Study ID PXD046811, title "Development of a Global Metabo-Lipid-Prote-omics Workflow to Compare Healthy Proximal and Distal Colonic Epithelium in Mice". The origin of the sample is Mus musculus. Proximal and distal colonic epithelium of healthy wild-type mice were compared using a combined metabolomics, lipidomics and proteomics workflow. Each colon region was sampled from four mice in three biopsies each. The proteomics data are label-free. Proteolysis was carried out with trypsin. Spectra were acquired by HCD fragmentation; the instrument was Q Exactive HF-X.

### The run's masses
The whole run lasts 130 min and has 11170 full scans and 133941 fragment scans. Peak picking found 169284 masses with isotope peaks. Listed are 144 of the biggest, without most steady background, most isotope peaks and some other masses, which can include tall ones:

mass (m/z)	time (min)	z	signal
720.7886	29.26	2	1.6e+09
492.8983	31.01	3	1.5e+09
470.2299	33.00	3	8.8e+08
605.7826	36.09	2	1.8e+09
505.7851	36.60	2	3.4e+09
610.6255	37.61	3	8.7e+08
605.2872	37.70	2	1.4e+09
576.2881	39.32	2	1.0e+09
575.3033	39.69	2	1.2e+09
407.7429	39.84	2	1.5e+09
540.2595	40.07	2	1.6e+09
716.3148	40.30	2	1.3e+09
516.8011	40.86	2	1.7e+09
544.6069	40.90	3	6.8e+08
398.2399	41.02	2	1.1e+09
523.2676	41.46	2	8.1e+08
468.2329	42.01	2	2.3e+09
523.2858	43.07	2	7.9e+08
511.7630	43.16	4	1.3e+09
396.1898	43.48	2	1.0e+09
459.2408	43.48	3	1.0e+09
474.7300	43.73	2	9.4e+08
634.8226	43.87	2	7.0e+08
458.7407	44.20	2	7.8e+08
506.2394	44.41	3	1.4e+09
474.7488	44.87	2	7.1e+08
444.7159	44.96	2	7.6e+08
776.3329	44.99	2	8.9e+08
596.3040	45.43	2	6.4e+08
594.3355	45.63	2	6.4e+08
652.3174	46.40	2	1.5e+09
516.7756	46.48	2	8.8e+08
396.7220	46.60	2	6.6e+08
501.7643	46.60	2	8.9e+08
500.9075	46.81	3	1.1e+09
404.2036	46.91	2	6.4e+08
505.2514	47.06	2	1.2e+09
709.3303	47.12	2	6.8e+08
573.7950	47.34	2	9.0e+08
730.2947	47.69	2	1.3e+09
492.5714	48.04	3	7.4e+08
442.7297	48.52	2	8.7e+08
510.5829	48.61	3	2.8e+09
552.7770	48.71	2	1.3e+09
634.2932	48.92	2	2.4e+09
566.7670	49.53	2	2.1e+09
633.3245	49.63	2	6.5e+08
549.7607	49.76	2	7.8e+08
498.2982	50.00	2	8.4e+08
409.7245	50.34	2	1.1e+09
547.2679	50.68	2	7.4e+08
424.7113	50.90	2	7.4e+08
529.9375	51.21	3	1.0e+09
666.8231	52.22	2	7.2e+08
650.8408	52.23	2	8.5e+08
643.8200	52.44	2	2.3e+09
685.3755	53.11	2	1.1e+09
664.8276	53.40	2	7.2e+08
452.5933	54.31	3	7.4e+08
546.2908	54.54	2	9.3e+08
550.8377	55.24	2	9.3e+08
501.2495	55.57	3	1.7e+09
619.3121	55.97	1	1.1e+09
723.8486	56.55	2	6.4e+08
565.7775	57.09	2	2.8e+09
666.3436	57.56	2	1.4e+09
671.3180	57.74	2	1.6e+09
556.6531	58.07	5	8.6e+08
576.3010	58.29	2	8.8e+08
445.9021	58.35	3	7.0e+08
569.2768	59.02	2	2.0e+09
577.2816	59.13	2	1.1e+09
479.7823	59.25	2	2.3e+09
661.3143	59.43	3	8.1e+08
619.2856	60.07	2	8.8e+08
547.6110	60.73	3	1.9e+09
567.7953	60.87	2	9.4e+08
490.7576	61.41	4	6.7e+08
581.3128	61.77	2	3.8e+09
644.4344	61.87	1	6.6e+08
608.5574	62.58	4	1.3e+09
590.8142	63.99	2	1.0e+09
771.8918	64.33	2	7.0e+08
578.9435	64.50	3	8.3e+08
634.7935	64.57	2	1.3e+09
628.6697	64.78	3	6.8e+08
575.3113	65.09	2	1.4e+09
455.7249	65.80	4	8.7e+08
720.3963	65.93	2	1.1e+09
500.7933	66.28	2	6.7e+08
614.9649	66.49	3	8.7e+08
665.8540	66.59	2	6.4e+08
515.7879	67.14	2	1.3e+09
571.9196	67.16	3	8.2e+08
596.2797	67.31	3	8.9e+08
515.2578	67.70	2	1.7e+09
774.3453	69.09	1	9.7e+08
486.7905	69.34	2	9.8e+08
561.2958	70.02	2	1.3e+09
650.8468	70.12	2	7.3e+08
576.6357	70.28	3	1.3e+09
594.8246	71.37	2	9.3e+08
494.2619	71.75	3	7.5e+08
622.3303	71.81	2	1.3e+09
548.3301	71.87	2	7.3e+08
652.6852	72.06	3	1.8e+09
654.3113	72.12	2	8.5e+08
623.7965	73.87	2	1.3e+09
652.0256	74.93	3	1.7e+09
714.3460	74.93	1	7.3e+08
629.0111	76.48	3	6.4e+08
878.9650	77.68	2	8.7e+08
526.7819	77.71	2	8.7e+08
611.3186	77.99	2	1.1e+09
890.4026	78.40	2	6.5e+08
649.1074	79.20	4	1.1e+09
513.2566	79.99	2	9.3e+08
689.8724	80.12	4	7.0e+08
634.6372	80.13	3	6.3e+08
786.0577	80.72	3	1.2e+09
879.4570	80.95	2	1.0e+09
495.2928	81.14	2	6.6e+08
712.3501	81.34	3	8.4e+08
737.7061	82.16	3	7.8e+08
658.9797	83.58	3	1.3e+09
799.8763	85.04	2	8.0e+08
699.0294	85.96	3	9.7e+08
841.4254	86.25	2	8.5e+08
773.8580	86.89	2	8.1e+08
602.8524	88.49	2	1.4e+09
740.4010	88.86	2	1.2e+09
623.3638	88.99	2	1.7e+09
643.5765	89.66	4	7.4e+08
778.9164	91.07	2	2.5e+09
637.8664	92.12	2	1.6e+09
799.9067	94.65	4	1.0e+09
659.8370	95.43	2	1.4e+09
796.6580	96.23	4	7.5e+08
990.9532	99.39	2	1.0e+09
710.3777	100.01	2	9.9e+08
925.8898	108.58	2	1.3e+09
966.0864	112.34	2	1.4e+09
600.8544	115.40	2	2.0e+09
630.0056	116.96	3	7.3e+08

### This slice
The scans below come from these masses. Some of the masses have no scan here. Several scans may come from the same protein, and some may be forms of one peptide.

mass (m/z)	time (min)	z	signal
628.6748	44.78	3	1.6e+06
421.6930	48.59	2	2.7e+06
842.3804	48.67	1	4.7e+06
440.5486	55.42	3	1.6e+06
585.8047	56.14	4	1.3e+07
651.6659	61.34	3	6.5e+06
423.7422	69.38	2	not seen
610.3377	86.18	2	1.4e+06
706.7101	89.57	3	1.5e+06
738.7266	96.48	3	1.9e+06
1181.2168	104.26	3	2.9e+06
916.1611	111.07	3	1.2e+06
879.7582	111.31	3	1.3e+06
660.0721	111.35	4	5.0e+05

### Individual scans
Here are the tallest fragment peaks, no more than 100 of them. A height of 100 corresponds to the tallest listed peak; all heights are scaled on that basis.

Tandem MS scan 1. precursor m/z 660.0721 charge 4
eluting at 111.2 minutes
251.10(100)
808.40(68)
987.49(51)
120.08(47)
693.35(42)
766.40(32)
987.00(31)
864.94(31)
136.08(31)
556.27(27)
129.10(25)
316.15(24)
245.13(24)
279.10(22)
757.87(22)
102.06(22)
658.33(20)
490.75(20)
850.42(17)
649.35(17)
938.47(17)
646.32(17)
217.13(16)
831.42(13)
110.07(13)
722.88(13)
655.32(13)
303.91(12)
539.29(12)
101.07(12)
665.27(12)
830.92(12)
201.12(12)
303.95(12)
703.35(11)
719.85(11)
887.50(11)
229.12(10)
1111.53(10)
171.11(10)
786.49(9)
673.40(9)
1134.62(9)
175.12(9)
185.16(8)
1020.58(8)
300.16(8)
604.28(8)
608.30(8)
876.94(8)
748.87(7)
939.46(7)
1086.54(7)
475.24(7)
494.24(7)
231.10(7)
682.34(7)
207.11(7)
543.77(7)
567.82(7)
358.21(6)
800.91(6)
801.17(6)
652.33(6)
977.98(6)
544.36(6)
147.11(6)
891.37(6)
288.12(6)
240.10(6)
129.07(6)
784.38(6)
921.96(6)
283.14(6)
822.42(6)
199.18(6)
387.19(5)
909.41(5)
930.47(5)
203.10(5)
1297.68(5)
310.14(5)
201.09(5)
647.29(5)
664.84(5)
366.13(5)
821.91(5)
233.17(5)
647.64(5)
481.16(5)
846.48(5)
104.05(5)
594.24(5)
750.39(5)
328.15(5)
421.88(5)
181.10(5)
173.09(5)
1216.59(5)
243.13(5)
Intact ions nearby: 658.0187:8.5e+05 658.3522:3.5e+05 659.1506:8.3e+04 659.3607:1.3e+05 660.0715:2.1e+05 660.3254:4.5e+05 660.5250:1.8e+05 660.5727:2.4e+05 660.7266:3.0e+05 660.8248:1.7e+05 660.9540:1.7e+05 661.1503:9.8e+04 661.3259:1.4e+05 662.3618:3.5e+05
Candidates, best first:
1. DYSDLAPFITEGLEVHFVEHYR - very high, 99%
From: Lon protease homolog, mitochondrial (Lonp1, Q8CGK3)
Interpreted peaks:
immonium E	102.06
immonium H	110.07
immonium F	120.08
immonium Y	136.08
internal GL	171.11
y1	175.12
internal DL-CO	201.12
internal TE-CO	203.10
internal PF-CO	217.13
internal DL	229.12
internal TE	231.10
internal LE	243.13
internal PF	245.13
a2	251.10
b2	279.10
internal TEG	288.12
internal DLA	300.16
internal SDL	316.15
internal PFI	358.21
b3	366.13
internal SDLA	387.19
y3	475.24
b4	481.16
y7++	494.24
y8++	543.77
b5	594.24
y4	604.28
y9++	608.30
y16+++	658.33
y10++	664.84
b6	665.27
y11++	693.35
y5	703.35
y12-H2O++	748.87
y12++	757.87
y13++	808.40
y6	850.42
y14++	864.94
b8	909.41
y15++	938.47
y16-H2O++	977.98
y16++	987.00
y7	987.49
y8	1086.54

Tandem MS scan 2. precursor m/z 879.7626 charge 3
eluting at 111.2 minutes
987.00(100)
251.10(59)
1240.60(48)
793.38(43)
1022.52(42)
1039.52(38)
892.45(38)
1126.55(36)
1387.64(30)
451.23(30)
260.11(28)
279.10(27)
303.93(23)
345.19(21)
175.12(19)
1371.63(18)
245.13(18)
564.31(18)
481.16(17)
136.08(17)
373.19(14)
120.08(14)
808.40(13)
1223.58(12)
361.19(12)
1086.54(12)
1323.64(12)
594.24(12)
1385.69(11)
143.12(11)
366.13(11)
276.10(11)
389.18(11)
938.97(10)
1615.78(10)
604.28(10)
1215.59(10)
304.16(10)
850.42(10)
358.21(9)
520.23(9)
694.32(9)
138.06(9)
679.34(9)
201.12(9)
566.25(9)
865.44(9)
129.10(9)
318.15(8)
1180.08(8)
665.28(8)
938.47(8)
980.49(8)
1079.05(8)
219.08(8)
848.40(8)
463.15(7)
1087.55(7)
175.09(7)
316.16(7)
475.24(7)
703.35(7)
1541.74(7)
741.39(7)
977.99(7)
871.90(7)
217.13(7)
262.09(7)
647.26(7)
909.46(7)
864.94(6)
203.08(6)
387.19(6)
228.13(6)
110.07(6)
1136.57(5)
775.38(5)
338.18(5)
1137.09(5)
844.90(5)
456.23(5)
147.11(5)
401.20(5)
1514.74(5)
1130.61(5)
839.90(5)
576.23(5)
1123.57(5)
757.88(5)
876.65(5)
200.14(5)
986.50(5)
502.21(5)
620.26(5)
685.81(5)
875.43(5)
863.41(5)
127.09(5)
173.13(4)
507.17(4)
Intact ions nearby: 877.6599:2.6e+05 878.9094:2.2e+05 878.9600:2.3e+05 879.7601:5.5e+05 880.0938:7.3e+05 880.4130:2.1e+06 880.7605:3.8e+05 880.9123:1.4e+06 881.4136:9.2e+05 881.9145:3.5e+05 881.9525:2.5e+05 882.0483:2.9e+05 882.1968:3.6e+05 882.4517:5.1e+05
The same neutral mass as scan 1, at another charge and at about the same time. Shared peaks include that scan's y4, y5, y6, y12++, y13++, y14++, y15++ and y16++.
Candidates, best first:
1. DYSDLAPFITEGLEVHFVEHYR - very high, 99%
From: Lon protease homolog, mitochondrial (Lonp1, Q8CGK3)
Interpreted peaks:
immonium H	110.07
immonium F	120.08
immonium Y	136.08
y1	175.12
a2	251.10
b2	279.10
y2	338.18
internal PFI	358.21
b3	366.13
internal SDLA	387.19
internal ITEG	401.20
b4-H2O	463.15
y3	475.24
b4	481.16
a5	566.25
b5-H2O	576.23
b5	594.24
y4	604.28
b6-H2O	647.26
b6	665.28
y5	703.35
y12++	757.88
y13++	808.40
y6	850.42
y14++	864.94
y14++ M+1	865.44
y15++	938.47
y15++ M+1	938.97
y16-H2O++	977.99
y16++	987.00
y17++	1022.52
y18++	1079.05
y19++	1136.57
y20++	1180.08
y9	1215.59
y11	1385.69
y12	1514.74
y13	1615.78

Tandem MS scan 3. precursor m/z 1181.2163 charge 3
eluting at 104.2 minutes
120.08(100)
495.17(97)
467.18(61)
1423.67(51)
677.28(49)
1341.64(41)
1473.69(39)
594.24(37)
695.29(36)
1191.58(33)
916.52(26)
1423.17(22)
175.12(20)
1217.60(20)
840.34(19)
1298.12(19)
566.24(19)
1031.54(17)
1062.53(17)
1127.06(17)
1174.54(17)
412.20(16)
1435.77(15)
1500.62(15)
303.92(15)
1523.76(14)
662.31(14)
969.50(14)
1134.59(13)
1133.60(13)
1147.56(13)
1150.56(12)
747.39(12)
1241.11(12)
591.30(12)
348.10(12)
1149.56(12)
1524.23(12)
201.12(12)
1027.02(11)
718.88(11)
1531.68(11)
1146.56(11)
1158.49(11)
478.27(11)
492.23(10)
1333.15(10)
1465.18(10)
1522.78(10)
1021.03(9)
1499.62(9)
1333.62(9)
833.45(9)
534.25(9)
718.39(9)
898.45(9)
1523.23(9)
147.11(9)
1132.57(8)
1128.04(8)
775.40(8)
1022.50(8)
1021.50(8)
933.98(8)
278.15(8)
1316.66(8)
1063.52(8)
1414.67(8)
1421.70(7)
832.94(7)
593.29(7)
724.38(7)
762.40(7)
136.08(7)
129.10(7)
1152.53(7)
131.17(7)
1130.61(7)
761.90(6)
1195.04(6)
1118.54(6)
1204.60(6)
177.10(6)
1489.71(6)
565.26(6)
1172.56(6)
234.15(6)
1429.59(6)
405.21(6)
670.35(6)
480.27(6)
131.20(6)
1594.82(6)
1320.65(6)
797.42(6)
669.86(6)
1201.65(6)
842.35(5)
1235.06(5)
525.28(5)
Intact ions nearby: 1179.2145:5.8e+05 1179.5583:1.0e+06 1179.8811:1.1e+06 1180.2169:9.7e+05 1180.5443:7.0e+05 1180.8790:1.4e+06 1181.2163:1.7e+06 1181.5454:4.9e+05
Candidates, best first:
1. C(cam)KMN(deam)EDTGTDYLAPWQLAQVADGGGIGVVEESK isolated at M+2 - very low, 35%
2. C(cam)KMNEDTGTDYLAPWQ(deam)LAQVADGGGIGVVEESK isolated at M+2 - very low, 25%
3. C(cam)KMNEDTGTDYLAPWQLAQ(deam)VADGGGIGVVEESK isolated at M+2 - very low, 20%
From: Prostaglandin reductase 2 (Ptgr2, Q8VDQ1)
Interpreted peaks (top candidate):
y1-H2O	129.10
immonium Y	136.08
y1	147.11
y2	234.15
y4	492.23
y12-NH3++	565.26
y5	591.30
y7	747.39
y11	1031.54
y12	1146.56
y12 M+1	1147.56
prec-H2O+++	1174.54
y13	1217.60
y14	1316.66
b13	1500.62

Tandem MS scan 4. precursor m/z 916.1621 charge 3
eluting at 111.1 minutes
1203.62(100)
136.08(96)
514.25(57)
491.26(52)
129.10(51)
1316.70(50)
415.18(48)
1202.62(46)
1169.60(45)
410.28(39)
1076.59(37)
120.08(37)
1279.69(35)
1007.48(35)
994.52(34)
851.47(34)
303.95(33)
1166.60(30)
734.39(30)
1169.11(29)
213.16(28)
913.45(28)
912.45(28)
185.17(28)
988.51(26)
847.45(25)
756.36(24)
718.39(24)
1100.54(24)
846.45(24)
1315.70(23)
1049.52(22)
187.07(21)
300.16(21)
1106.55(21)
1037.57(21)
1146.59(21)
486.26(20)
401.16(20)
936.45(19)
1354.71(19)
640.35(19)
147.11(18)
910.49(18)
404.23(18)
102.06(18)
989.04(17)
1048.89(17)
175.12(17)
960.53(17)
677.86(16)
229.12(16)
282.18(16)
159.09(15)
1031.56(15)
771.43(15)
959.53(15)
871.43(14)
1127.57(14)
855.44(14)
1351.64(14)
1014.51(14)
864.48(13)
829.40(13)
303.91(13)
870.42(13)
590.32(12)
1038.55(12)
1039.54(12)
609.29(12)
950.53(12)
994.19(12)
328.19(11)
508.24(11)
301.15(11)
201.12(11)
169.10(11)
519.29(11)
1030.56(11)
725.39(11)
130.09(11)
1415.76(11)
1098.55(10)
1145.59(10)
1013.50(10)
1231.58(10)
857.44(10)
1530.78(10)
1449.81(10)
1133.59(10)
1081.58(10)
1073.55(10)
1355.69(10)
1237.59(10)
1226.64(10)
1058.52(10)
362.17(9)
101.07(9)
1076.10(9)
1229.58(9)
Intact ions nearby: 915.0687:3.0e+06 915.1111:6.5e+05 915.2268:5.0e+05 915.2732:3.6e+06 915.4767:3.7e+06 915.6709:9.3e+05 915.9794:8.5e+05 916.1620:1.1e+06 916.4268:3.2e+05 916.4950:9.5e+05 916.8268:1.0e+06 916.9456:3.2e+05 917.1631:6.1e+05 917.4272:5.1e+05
Candidates, best first:
1. KPALPYTPGSDVAGIIESVGDKVSAFK - high, 90%
From: Quinone oxidoreductase (Cryz, P47199)
Interpreted peaks:
immonium E	102.06
immonium F	120.08
y1-H2O	129.10
y1-NH3	130.09
immonium Y	136.08
y1	147.11
internal PAL	282.18
internal PYT	362.17
b4	410.28
y10++	519.29
y12++	640.35
b14++	677.86
y14++	725.39
b15++	734.39
b7	771.43
b17-H2O++	846.45
y8	851.47
prec-NH3+++	910.49
y9	950.53
y20++	988.51
b10-H2O	994.52
y10	1037.57
b11	1127.57
y11	1166.60
y23++	1169.11
b12	1226.64
y12	1279.69
b14	1354.71
y14	1449.81

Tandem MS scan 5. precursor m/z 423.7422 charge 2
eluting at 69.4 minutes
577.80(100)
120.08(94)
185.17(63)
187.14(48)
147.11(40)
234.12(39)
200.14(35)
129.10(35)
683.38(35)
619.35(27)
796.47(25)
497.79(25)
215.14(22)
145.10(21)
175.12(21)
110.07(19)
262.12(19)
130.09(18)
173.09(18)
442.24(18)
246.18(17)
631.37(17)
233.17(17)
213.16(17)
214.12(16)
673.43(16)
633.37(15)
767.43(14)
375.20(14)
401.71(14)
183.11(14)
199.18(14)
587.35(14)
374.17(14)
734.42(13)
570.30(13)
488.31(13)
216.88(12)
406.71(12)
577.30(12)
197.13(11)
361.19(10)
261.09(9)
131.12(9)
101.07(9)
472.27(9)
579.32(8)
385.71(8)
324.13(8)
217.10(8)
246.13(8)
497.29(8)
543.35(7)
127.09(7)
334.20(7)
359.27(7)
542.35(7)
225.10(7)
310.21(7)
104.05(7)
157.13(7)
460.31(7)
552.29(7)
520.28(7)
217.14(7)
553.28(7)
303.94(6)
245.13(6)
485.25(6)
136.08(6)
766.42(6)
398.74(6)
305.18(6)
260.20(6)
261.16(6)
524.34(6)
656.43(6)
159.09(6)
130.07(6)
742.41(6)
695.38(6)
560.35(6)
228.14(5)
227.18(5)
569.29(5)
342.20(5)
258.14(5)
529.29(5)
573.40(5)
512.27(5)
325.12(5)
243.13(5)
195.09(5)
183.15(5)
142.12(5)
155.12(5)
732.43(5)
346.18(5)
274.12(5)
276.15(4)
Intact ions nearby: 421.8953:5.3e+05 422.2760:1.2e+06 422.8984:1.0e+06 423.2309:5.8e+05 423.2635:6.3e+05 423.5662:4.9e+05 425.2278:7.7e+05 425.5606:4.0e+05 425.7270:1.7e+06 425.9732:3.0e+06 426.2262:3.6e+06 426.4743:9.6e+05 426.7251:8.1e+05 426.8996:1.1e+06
Candidates, best first:
1. NLMEIVK - high, 90%
From: AP-3 complex subunit delta-1 (Ap3d1, O54774)
Interpreted peaks:
immonium M	104.05
y1-H2O	129.10
y1-NH3	130.09
y1	147.11
a2	200.14
b2	228.14
y2	246.18
y3	359.27
y4	488.31
y5	619.35
y6	732.43
Likely interfering peptide: IVNFLLQHSAK, 3+, precursor 423.92. Ions: b2 213.16, y3 305.18, y4 442.24, y5 570.30, b5 587.35, y6 683.38, y7 796.47

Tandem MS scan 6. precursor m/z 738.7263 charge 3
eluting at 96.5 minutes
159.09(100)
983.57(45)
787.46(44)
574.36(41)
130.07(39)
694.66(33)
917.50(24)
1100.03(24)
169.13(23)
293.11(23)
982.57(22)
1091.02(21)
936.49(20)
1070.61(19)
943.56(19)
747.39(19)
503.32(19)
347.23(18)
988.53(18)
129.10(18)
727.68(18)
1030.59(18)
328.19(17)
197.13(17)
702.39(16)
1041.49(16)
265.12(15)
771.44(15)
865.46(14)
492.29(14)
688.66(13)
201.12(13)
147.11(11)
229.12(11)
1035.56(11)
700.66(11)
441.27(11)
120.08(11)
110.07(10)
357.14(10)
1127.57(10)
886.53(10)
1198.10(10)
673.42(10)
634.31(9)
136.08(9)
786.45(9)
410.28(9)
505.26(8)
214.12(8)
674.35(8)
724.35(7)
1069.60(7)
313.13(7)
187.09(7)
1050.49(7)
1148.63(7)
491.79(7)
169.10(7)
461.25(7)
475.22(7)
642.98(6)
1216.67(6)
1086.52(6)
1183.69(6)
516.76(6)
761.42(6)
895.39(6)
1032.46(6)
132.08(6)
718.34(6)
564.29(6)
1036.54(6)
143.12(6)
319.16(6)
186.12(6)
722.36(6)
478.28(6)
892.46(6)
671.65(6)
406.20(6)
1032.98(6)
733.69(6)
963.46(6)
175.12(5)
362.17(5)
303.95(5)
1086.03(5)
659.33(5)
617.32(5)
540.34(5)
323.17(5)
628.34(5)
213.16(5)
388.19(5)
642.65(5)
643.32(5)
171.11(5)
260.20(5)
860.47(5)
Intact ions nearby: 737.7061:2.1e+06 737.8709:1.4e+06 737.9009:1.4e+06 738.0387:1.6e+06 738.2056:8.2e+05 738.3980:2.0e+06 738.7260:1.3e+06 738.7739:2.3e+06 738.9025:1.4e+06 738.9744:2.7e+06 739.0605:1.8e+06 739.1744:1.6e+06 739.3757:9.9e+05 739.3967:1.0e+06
Relative to scan 4, the neutral mass is about 532.31 Da lighter. Shared peaks include that scan's b4, b7, b11 and y1. Moved by the same mass: that scan's y8 to 319.16 (y3 here), y10 to 505.26 (y5 here), y12 to 747.39 (y7 here), y14 to 917.50 (y9 here).
Candidates, best first:
1. KPALPYTPGSDVAGIIESVGDK - high, 90%
From: Quinone oxidoreductase (Cryz, P47199)
Interpreted peaks:
y1-H2O	129.10
immonium Y	136.08
y1	147.11
b4-NH3++	197.13
y3	319.16
b4	410.28
y5	505.26
b11++	564.29
y6	634.31
y7	747.39
b7	771.44
y8	860.47
y9	917.50
y10	988.53
b11	1127.57

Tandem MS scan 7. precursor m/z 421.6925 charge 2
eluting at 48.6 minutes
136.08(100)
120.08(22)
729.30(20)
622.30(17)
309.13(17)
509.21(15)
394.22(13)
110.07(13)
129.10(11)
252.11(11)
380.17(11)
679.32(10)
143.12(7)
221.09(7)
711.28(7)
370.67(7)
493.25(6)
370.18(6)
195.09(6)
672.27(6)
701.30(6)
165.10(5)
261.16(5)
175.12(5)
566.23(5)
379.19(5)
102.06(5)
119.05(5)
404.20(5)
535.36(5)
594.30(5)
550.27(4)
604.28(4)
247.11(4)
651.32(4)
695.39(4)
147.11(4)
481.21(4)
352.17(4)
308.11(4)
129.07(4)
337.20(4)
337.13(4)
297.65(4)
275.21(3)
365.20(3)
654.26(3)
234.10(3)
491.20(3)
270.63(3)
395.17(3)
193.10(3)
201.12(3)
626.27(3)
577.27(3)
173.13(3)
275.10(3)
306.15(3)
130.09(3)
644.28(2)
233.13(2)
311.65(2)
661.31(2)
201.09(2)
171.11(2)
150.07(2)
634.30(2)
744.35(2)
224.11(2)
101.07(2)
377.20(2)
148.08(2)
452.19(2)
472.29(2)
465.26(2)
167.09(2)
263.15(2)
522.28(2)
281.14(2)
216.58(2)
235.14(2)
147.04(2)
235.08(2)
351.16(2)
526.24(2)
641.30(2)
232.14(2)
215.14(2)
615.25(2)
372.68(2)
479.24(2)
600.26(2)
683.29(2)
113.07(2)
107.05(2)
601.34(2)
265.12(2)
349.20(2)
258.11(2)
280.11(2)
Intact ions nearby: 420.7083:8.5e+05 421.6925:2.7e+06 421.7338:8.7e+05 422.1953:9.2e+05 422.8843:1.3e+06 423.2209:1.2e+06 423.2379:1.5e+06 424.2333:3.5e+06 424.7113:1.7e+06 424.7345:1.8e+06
Candidates, best first:
1. YGENFGR - very high, 98%
From: Zinc finger with KRAB and SCAN domains 2 (Zkscan2, G3X952)
Interpreted peaks:
immonium E	102.06
immonium F	120.08
immonium Y	136.08
y1	175.12
a2	193.10
b2	221.09
y2	232.14
y5++	311.65
y4	493.25
y5-H2O	604.28
y5	622.30
y6-H2O	661.31
y6	679.32

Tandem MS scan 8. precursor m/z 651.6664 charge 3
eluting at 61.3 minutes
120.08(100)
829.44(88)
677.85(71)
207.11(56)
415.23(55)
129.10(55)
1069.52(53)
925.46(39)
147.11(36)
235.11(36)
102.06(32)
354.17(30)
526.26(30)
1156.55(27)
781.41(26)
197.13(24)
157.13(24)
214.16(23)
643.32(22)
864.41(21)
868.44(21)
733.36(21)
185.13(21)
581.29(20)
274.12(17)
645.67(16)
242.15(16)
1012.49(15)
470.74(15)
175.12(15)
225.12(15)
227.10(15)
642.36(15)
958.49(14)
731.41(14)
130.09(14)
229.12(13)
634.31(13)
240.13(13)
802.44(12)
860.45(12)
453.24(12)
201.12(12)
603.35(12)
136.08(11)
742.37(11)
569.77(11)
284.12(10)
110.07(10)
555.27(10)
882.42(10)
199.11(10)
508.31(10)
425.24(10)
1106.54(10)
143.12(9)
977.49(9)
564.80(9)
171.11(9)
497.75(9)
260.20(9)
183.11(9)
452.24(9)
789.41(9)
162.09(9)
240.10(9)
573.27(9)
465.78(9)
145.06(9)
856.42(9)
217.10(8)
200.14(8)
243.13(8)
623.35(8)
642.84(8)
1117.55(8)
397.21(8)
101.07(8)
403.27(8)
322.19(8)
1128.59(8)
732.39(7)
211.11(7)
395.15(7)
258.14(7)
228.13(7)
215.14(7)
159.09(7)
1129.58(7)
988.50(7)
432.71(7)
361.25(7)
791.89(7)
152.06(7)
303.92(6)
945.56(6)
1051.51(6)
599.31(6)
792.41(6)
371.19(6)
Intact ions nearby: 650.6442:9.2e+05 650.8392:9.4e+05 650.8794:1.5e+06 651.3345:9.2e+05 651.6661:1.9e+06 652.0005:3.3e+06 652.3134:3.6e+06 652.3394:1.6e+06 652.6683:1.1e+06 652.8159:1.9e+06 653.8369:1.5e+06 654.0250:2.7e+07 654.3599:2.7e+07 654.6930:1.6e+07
Candidates, best first:
1. QLEVEPEGLEPEAEKQK - very high, 99%
From: Lon protease homolog, mitochondrial (Lonp1, Q8CGK3)
Interpreted peaks:
a1	101.07
immonium E	102.06
y1-H2O	129.10
y1-NH3	130.09
y1	147.11
a2	214.16
b2-NH3	225.12
b2	242.15
y2-NH3	258.14
internal PEG	284.12
b3-NH3	354.17
b3	371.19
internal PEGL	397.21
y3	403.27
y7++	415.23
b4-NH3	453.24
y8-H2O++	470.74
internal PEGLE	526.26
y10++	564.80
b5-H2O	581.29
b5	599.31
y5	603.35
prec-H2O+++	645.67
y12++	677.85
y6	732.39
y13-H2O++	733.36
y13++	742.37
y7	829.44
y15++	856.42
b8-H2O	864.41
b8	882.42
y8	958.49
b9-H2O	977.49
b10-H2O	1106.54
y10	1128.59

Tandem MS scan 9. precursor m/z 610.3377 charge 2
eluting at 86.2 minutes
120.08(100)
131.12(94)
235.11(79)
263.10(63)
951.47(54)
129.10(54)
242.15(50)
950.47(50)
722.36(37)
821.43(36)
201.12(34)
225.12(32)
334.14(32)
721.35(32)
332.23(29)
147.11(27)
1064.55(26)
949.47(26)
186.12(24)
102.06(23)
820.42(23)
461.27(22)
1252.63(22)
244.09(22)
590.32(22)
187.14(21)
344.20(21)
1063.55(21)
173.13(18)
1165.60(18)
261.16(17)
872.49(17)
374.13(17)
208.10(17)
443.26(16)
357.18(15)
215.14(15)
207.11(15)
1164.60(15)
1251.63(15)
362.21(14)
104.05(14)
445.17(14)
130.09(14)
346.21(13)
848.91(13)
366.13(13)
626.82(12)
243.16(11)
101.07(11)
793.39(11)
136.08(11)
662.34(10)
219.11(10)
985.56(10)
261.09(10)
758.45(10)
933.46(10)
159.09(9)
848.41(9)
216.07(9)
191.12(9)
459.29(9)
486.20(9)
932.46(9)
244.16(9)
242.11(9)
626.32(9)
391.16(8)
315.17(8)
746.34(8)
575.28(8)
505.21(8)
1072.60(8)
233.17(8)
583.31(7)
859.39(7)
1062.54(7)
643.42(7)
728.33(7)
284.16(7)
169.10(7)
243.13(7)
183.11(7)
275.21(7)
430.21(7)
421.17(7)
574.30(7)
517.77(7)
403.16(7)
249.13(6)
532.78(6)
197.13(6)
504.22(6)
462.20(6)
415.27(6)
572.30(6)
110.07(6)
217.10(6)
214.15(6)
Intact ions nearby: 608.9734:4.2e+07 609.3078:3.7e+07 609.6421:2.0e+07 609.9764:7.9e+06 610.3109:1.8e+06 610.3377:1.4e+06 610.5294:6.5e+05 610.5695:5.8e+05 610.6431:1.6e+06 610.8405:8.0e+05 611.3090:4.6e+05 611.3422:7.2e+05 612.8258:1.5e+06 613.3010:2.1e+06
Candidates, best first:
1. FSLNDALLAQK - very high, 99%
From: GTP-binding protein (Ifi47, Q61635)
Interpreted peaks:
immonium Q	101.07
immonium F	120.08
y1-H2O	129.10
y1-NH3	130.09
y1	147.11
a2	207.11
b2-H2O	217.10
b2	235.11
y3	346.21
y4	459.29
y6	643.42
y7	758.45
y8	872.49
y9	985.56
y10	1072.60
Likely interfering peptide: LQDFASTIEVMEEGKK, 3+, precursor 608.97. Ions: b2 242.15, y2 275.21, y3 332.23, b3 357.18, y4 461.27, b5 575.28, y5 590.32, y6 721.35, y7 820.42, y8 949.47

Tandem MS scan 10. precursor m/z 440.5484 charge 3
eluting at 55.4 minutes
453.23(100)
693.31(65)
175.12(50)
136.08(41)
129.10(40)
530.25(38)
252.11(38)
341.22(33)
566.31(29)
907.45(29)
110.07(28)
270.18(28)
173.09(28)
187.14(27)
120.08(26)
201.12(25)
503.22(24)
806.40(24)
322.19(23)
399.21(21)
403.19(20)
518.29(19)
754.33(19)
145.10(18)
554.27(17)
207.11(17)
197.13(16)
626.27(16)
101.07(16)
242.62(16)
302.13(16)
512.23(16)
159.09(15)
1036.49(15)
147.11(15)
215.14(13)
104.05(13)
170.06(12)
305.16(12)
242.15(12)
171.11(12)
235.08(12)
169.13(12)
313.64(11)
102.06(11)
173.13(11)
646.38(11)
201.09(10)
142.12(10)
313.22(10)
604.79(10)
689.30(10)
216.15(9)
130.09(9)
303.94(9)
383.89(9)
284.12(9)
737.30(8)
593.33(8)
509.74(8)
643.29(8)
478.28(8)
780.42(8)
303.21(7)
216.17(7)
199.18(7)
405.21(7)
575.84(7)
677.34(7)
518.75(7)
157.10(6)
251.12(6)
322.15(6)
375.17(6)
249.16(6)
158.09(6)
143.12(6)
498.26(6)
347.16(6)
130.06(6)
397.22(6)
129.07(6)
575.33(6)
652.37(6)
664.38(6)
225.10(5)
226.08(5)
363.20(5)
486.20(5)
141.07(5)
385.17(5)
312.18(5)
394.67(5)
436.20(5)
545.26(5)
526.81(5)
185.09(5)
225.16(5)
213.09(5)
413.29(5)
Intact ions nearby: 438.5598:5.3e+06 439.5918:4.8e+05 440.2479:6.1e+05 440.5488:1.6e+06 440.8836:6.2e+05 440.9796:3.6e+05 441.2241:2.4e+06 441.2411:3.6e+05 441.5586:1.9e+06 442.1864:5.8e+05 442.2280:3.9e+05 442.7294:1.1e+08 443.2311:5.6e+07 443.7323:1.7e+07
Candidates, best first:
1. NHPYNQIMFR - very high, 99%
From: Antiviral innate immune response receptor RIG-I (Rigi, Q6Q899)
Interpreted peaks:
immonium Q	101.07
immonium M	104.05
immonium H	110.07
immonium F	120.08
immonium Y	136.08
y1-NH3	158.09
y1	175.12
b2-NH3	235.08
b2	252.11
y2-NH3	305.16
b5++	313.64
y2	322.19
internal PYN	375.17
y3-NH3	436.20
y3	453.23
internal PYNQ	503.22
b4	512.23
y4	566.31
b5	626.27
y5-NH3	677.34
b6-NH3	737.30
b6	754.33

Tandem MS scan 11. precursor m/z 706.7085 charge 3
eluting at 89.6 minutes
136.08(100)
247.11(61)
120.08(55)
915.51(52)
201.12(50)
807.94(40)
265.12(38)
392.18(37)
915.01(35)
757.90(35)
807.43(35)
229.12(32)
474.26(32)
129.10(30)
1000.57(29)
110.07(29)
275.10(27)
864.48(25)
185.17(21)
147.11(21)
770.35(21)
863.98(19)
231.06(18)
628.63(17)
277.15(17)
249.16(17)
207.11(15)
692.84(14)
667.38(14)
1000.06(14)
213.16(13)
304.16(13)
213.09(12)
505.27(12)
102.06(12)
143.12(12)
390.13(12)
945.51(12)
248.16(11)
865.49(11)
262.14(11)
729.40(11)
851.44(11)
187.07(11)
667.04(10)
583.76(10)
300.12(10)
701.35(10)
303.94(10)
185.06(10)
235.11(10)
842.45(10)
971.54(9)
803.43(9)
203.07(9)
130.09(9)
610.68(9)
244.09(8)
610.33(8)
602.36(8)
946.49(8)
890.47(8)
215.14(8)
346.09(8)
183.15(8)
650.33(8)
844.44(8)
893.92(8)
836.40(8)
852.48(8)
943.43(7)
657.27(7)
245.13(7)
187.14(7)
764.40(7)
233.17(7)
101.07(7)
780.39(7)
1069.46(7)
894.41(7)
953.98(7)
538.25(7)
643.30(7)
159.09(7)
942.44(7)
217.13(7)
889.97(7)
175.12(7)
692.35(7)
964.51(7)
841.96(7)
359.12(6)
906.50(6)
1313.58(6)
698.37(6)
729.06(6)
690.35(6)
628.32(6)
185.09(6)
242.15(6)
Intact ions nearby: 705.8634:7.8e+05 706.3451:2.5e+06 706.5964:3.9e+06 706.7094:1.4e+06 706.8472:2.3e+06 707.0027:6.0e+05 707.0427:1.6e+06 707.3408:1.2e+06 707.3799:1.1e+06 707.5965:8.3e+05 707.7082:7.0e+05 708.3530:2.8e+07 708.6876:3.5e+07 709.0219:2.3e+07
Candidates, best first:
1. DLYLVLQEEYHLKPETK - very high, 99%
From: Antiviral innate immune response receptor RIG-I (Rigi, Q6Q899)
Interpreted peaks:
immonium Q	101.07
immonium E	102.06
immonium H	110.07
y1-H2O	129.10
y1-NH3	130.09
immonium Y	136.08
y1	147.11
a2	201.12
b2	229.12
y2	248.16
b3	392.18
y4	474.26
b4	505.27
y5	602.36
y10-H2O++	628.32
y11-H2O++	692.35
y11-NH3++	692.84
y11++	701.35
y12++	757.90
y13++	807.43
y13++ M+1	807.94
y14++	863.98
y14++ M+1	864.48
y15++	945.51

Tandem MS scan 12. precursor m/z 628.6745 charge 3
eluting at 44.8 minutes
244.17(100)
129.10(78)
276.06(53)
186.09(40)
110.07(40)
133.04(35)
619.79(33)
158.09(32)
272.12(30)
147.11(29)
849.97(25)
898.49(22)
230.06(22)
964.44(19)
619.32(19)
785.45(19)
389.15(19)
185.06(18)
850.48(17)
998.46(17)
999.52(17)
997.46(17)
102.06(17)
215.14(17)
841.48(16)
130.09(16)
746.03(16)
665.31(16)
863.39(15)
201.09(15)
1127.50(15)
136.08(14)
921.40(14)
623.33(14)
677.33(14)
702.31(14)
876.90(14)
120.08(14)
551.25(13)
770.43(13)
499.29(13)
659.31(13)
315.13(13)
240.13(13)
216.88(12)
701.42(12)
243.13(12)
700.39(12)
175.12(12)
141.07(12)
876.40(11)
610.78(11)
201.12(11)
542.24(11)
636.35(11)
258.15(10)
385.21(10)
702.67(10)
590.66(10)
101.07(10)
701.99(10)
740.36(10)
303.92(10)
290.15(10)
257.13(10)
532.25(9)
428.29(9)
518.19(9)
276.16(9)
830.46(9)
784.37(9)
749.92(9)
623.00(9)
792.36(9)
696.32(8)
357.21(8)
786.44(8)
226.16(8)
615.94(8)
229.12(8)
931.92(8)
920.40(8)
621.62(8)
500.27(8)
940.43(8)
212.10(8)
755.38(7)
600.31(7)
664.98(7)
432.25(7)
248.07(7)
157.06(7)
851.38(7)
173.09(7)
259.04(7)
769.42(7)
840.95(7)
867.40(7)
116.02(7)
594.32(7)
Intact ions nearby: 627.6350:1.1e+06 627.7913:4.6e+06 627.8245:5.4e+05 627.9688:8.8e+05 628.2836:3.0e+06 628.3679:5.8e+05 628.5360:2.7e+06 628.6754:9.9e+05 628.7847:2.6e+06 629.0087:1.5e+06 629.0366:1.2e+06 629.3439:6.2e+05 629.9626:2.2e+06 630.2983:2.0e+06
Candidates, best first:
1. NAEAVKSPEKEGVLGVEK - very high, 99%
From: AP-3 complex subunit delta-1 (Ap3d1, O54774)
Interpreted peaks:
immonium E	102.06
y1-H2O	129.10
y1-NH3	130.09
y1	147.11
a2	158.09
b2	186.09
y2-H2O	258.15
y2	276.16
b3	315.13
y3-H2O	357.21
y4	432.25
y17+++	590.66
prec-NH3+++	623.00
y12++	636.35
y13++	700.39
y7	701.42
y14++	749.92
y15++	785.45
y8	830.46
y16++	849.97

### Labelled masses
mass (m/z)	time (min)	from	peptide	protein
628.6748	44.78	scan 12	NAEAVKSPEKEGVLGVEK	Ap3d1
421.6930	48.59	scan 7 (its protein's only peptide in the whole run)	YGENFGR	Zkscan2 (rests on one peptide)
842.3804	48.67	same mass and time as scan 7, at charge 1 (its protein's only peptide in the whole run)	YGENFGR	Zkscan2 (rests on one peptide)
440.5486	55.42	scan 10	NHPYNQIMFR	Rigi
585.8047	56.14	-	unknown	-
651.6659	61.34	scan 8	QLEVEPEGLEPEAEKQK	Lonp1
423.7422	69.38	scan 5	NLMEIVK	Ap3d1
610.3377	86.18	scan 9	FSLNDALLAQK	Ifi47
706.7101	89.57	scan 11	DLYLVLQEEYHLKPETK	Rigi
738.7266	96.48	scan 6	KPALPYTPGSDVAGIIESVGDK	Cryz
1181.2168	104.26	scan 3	C(cam)KMN(deam)EDTGTDYLAPWQLAQVADGGGIGVVEESK isolated at M+2 (uncertain)	Ptgr2
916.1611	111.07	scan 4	KPALPYTPGSDVAGIIESVGDKVSAFK	Cryz
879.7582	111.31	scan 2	DYSDLAPFITEGLEVHFVEHYR	Lonp1
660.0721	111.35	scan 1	DYSDLAPFITEGLEVHFVEHYR	Lonp1

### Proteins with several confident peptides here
- Scans 1, 2 and 8: 2 peptides of Lon protease homolog, mitochondrial (Lonp1, Q8CGK3). These scans cover residues 207-223 and 908-929 of its 949 residues.
- Scans 4 and 6: 2 peptides of Quinone oxidoreductase (Cryz, P47199). These scans cover residues 62-88 of its 331 residues.
- Scans 5 and 12: 2 peptides of AP-3 complex subunit delta-1 (Ap3d1, O54774). These scans cover residues 372-378 and 819-836 of its 1199 residues.
- Scans 10 and 11: 2 peptides of Antiviral innate immune response receptor RIG-I (Rigi, Q6Q899). These scans cover residues 381-390 and 614-630 of its 926 residues.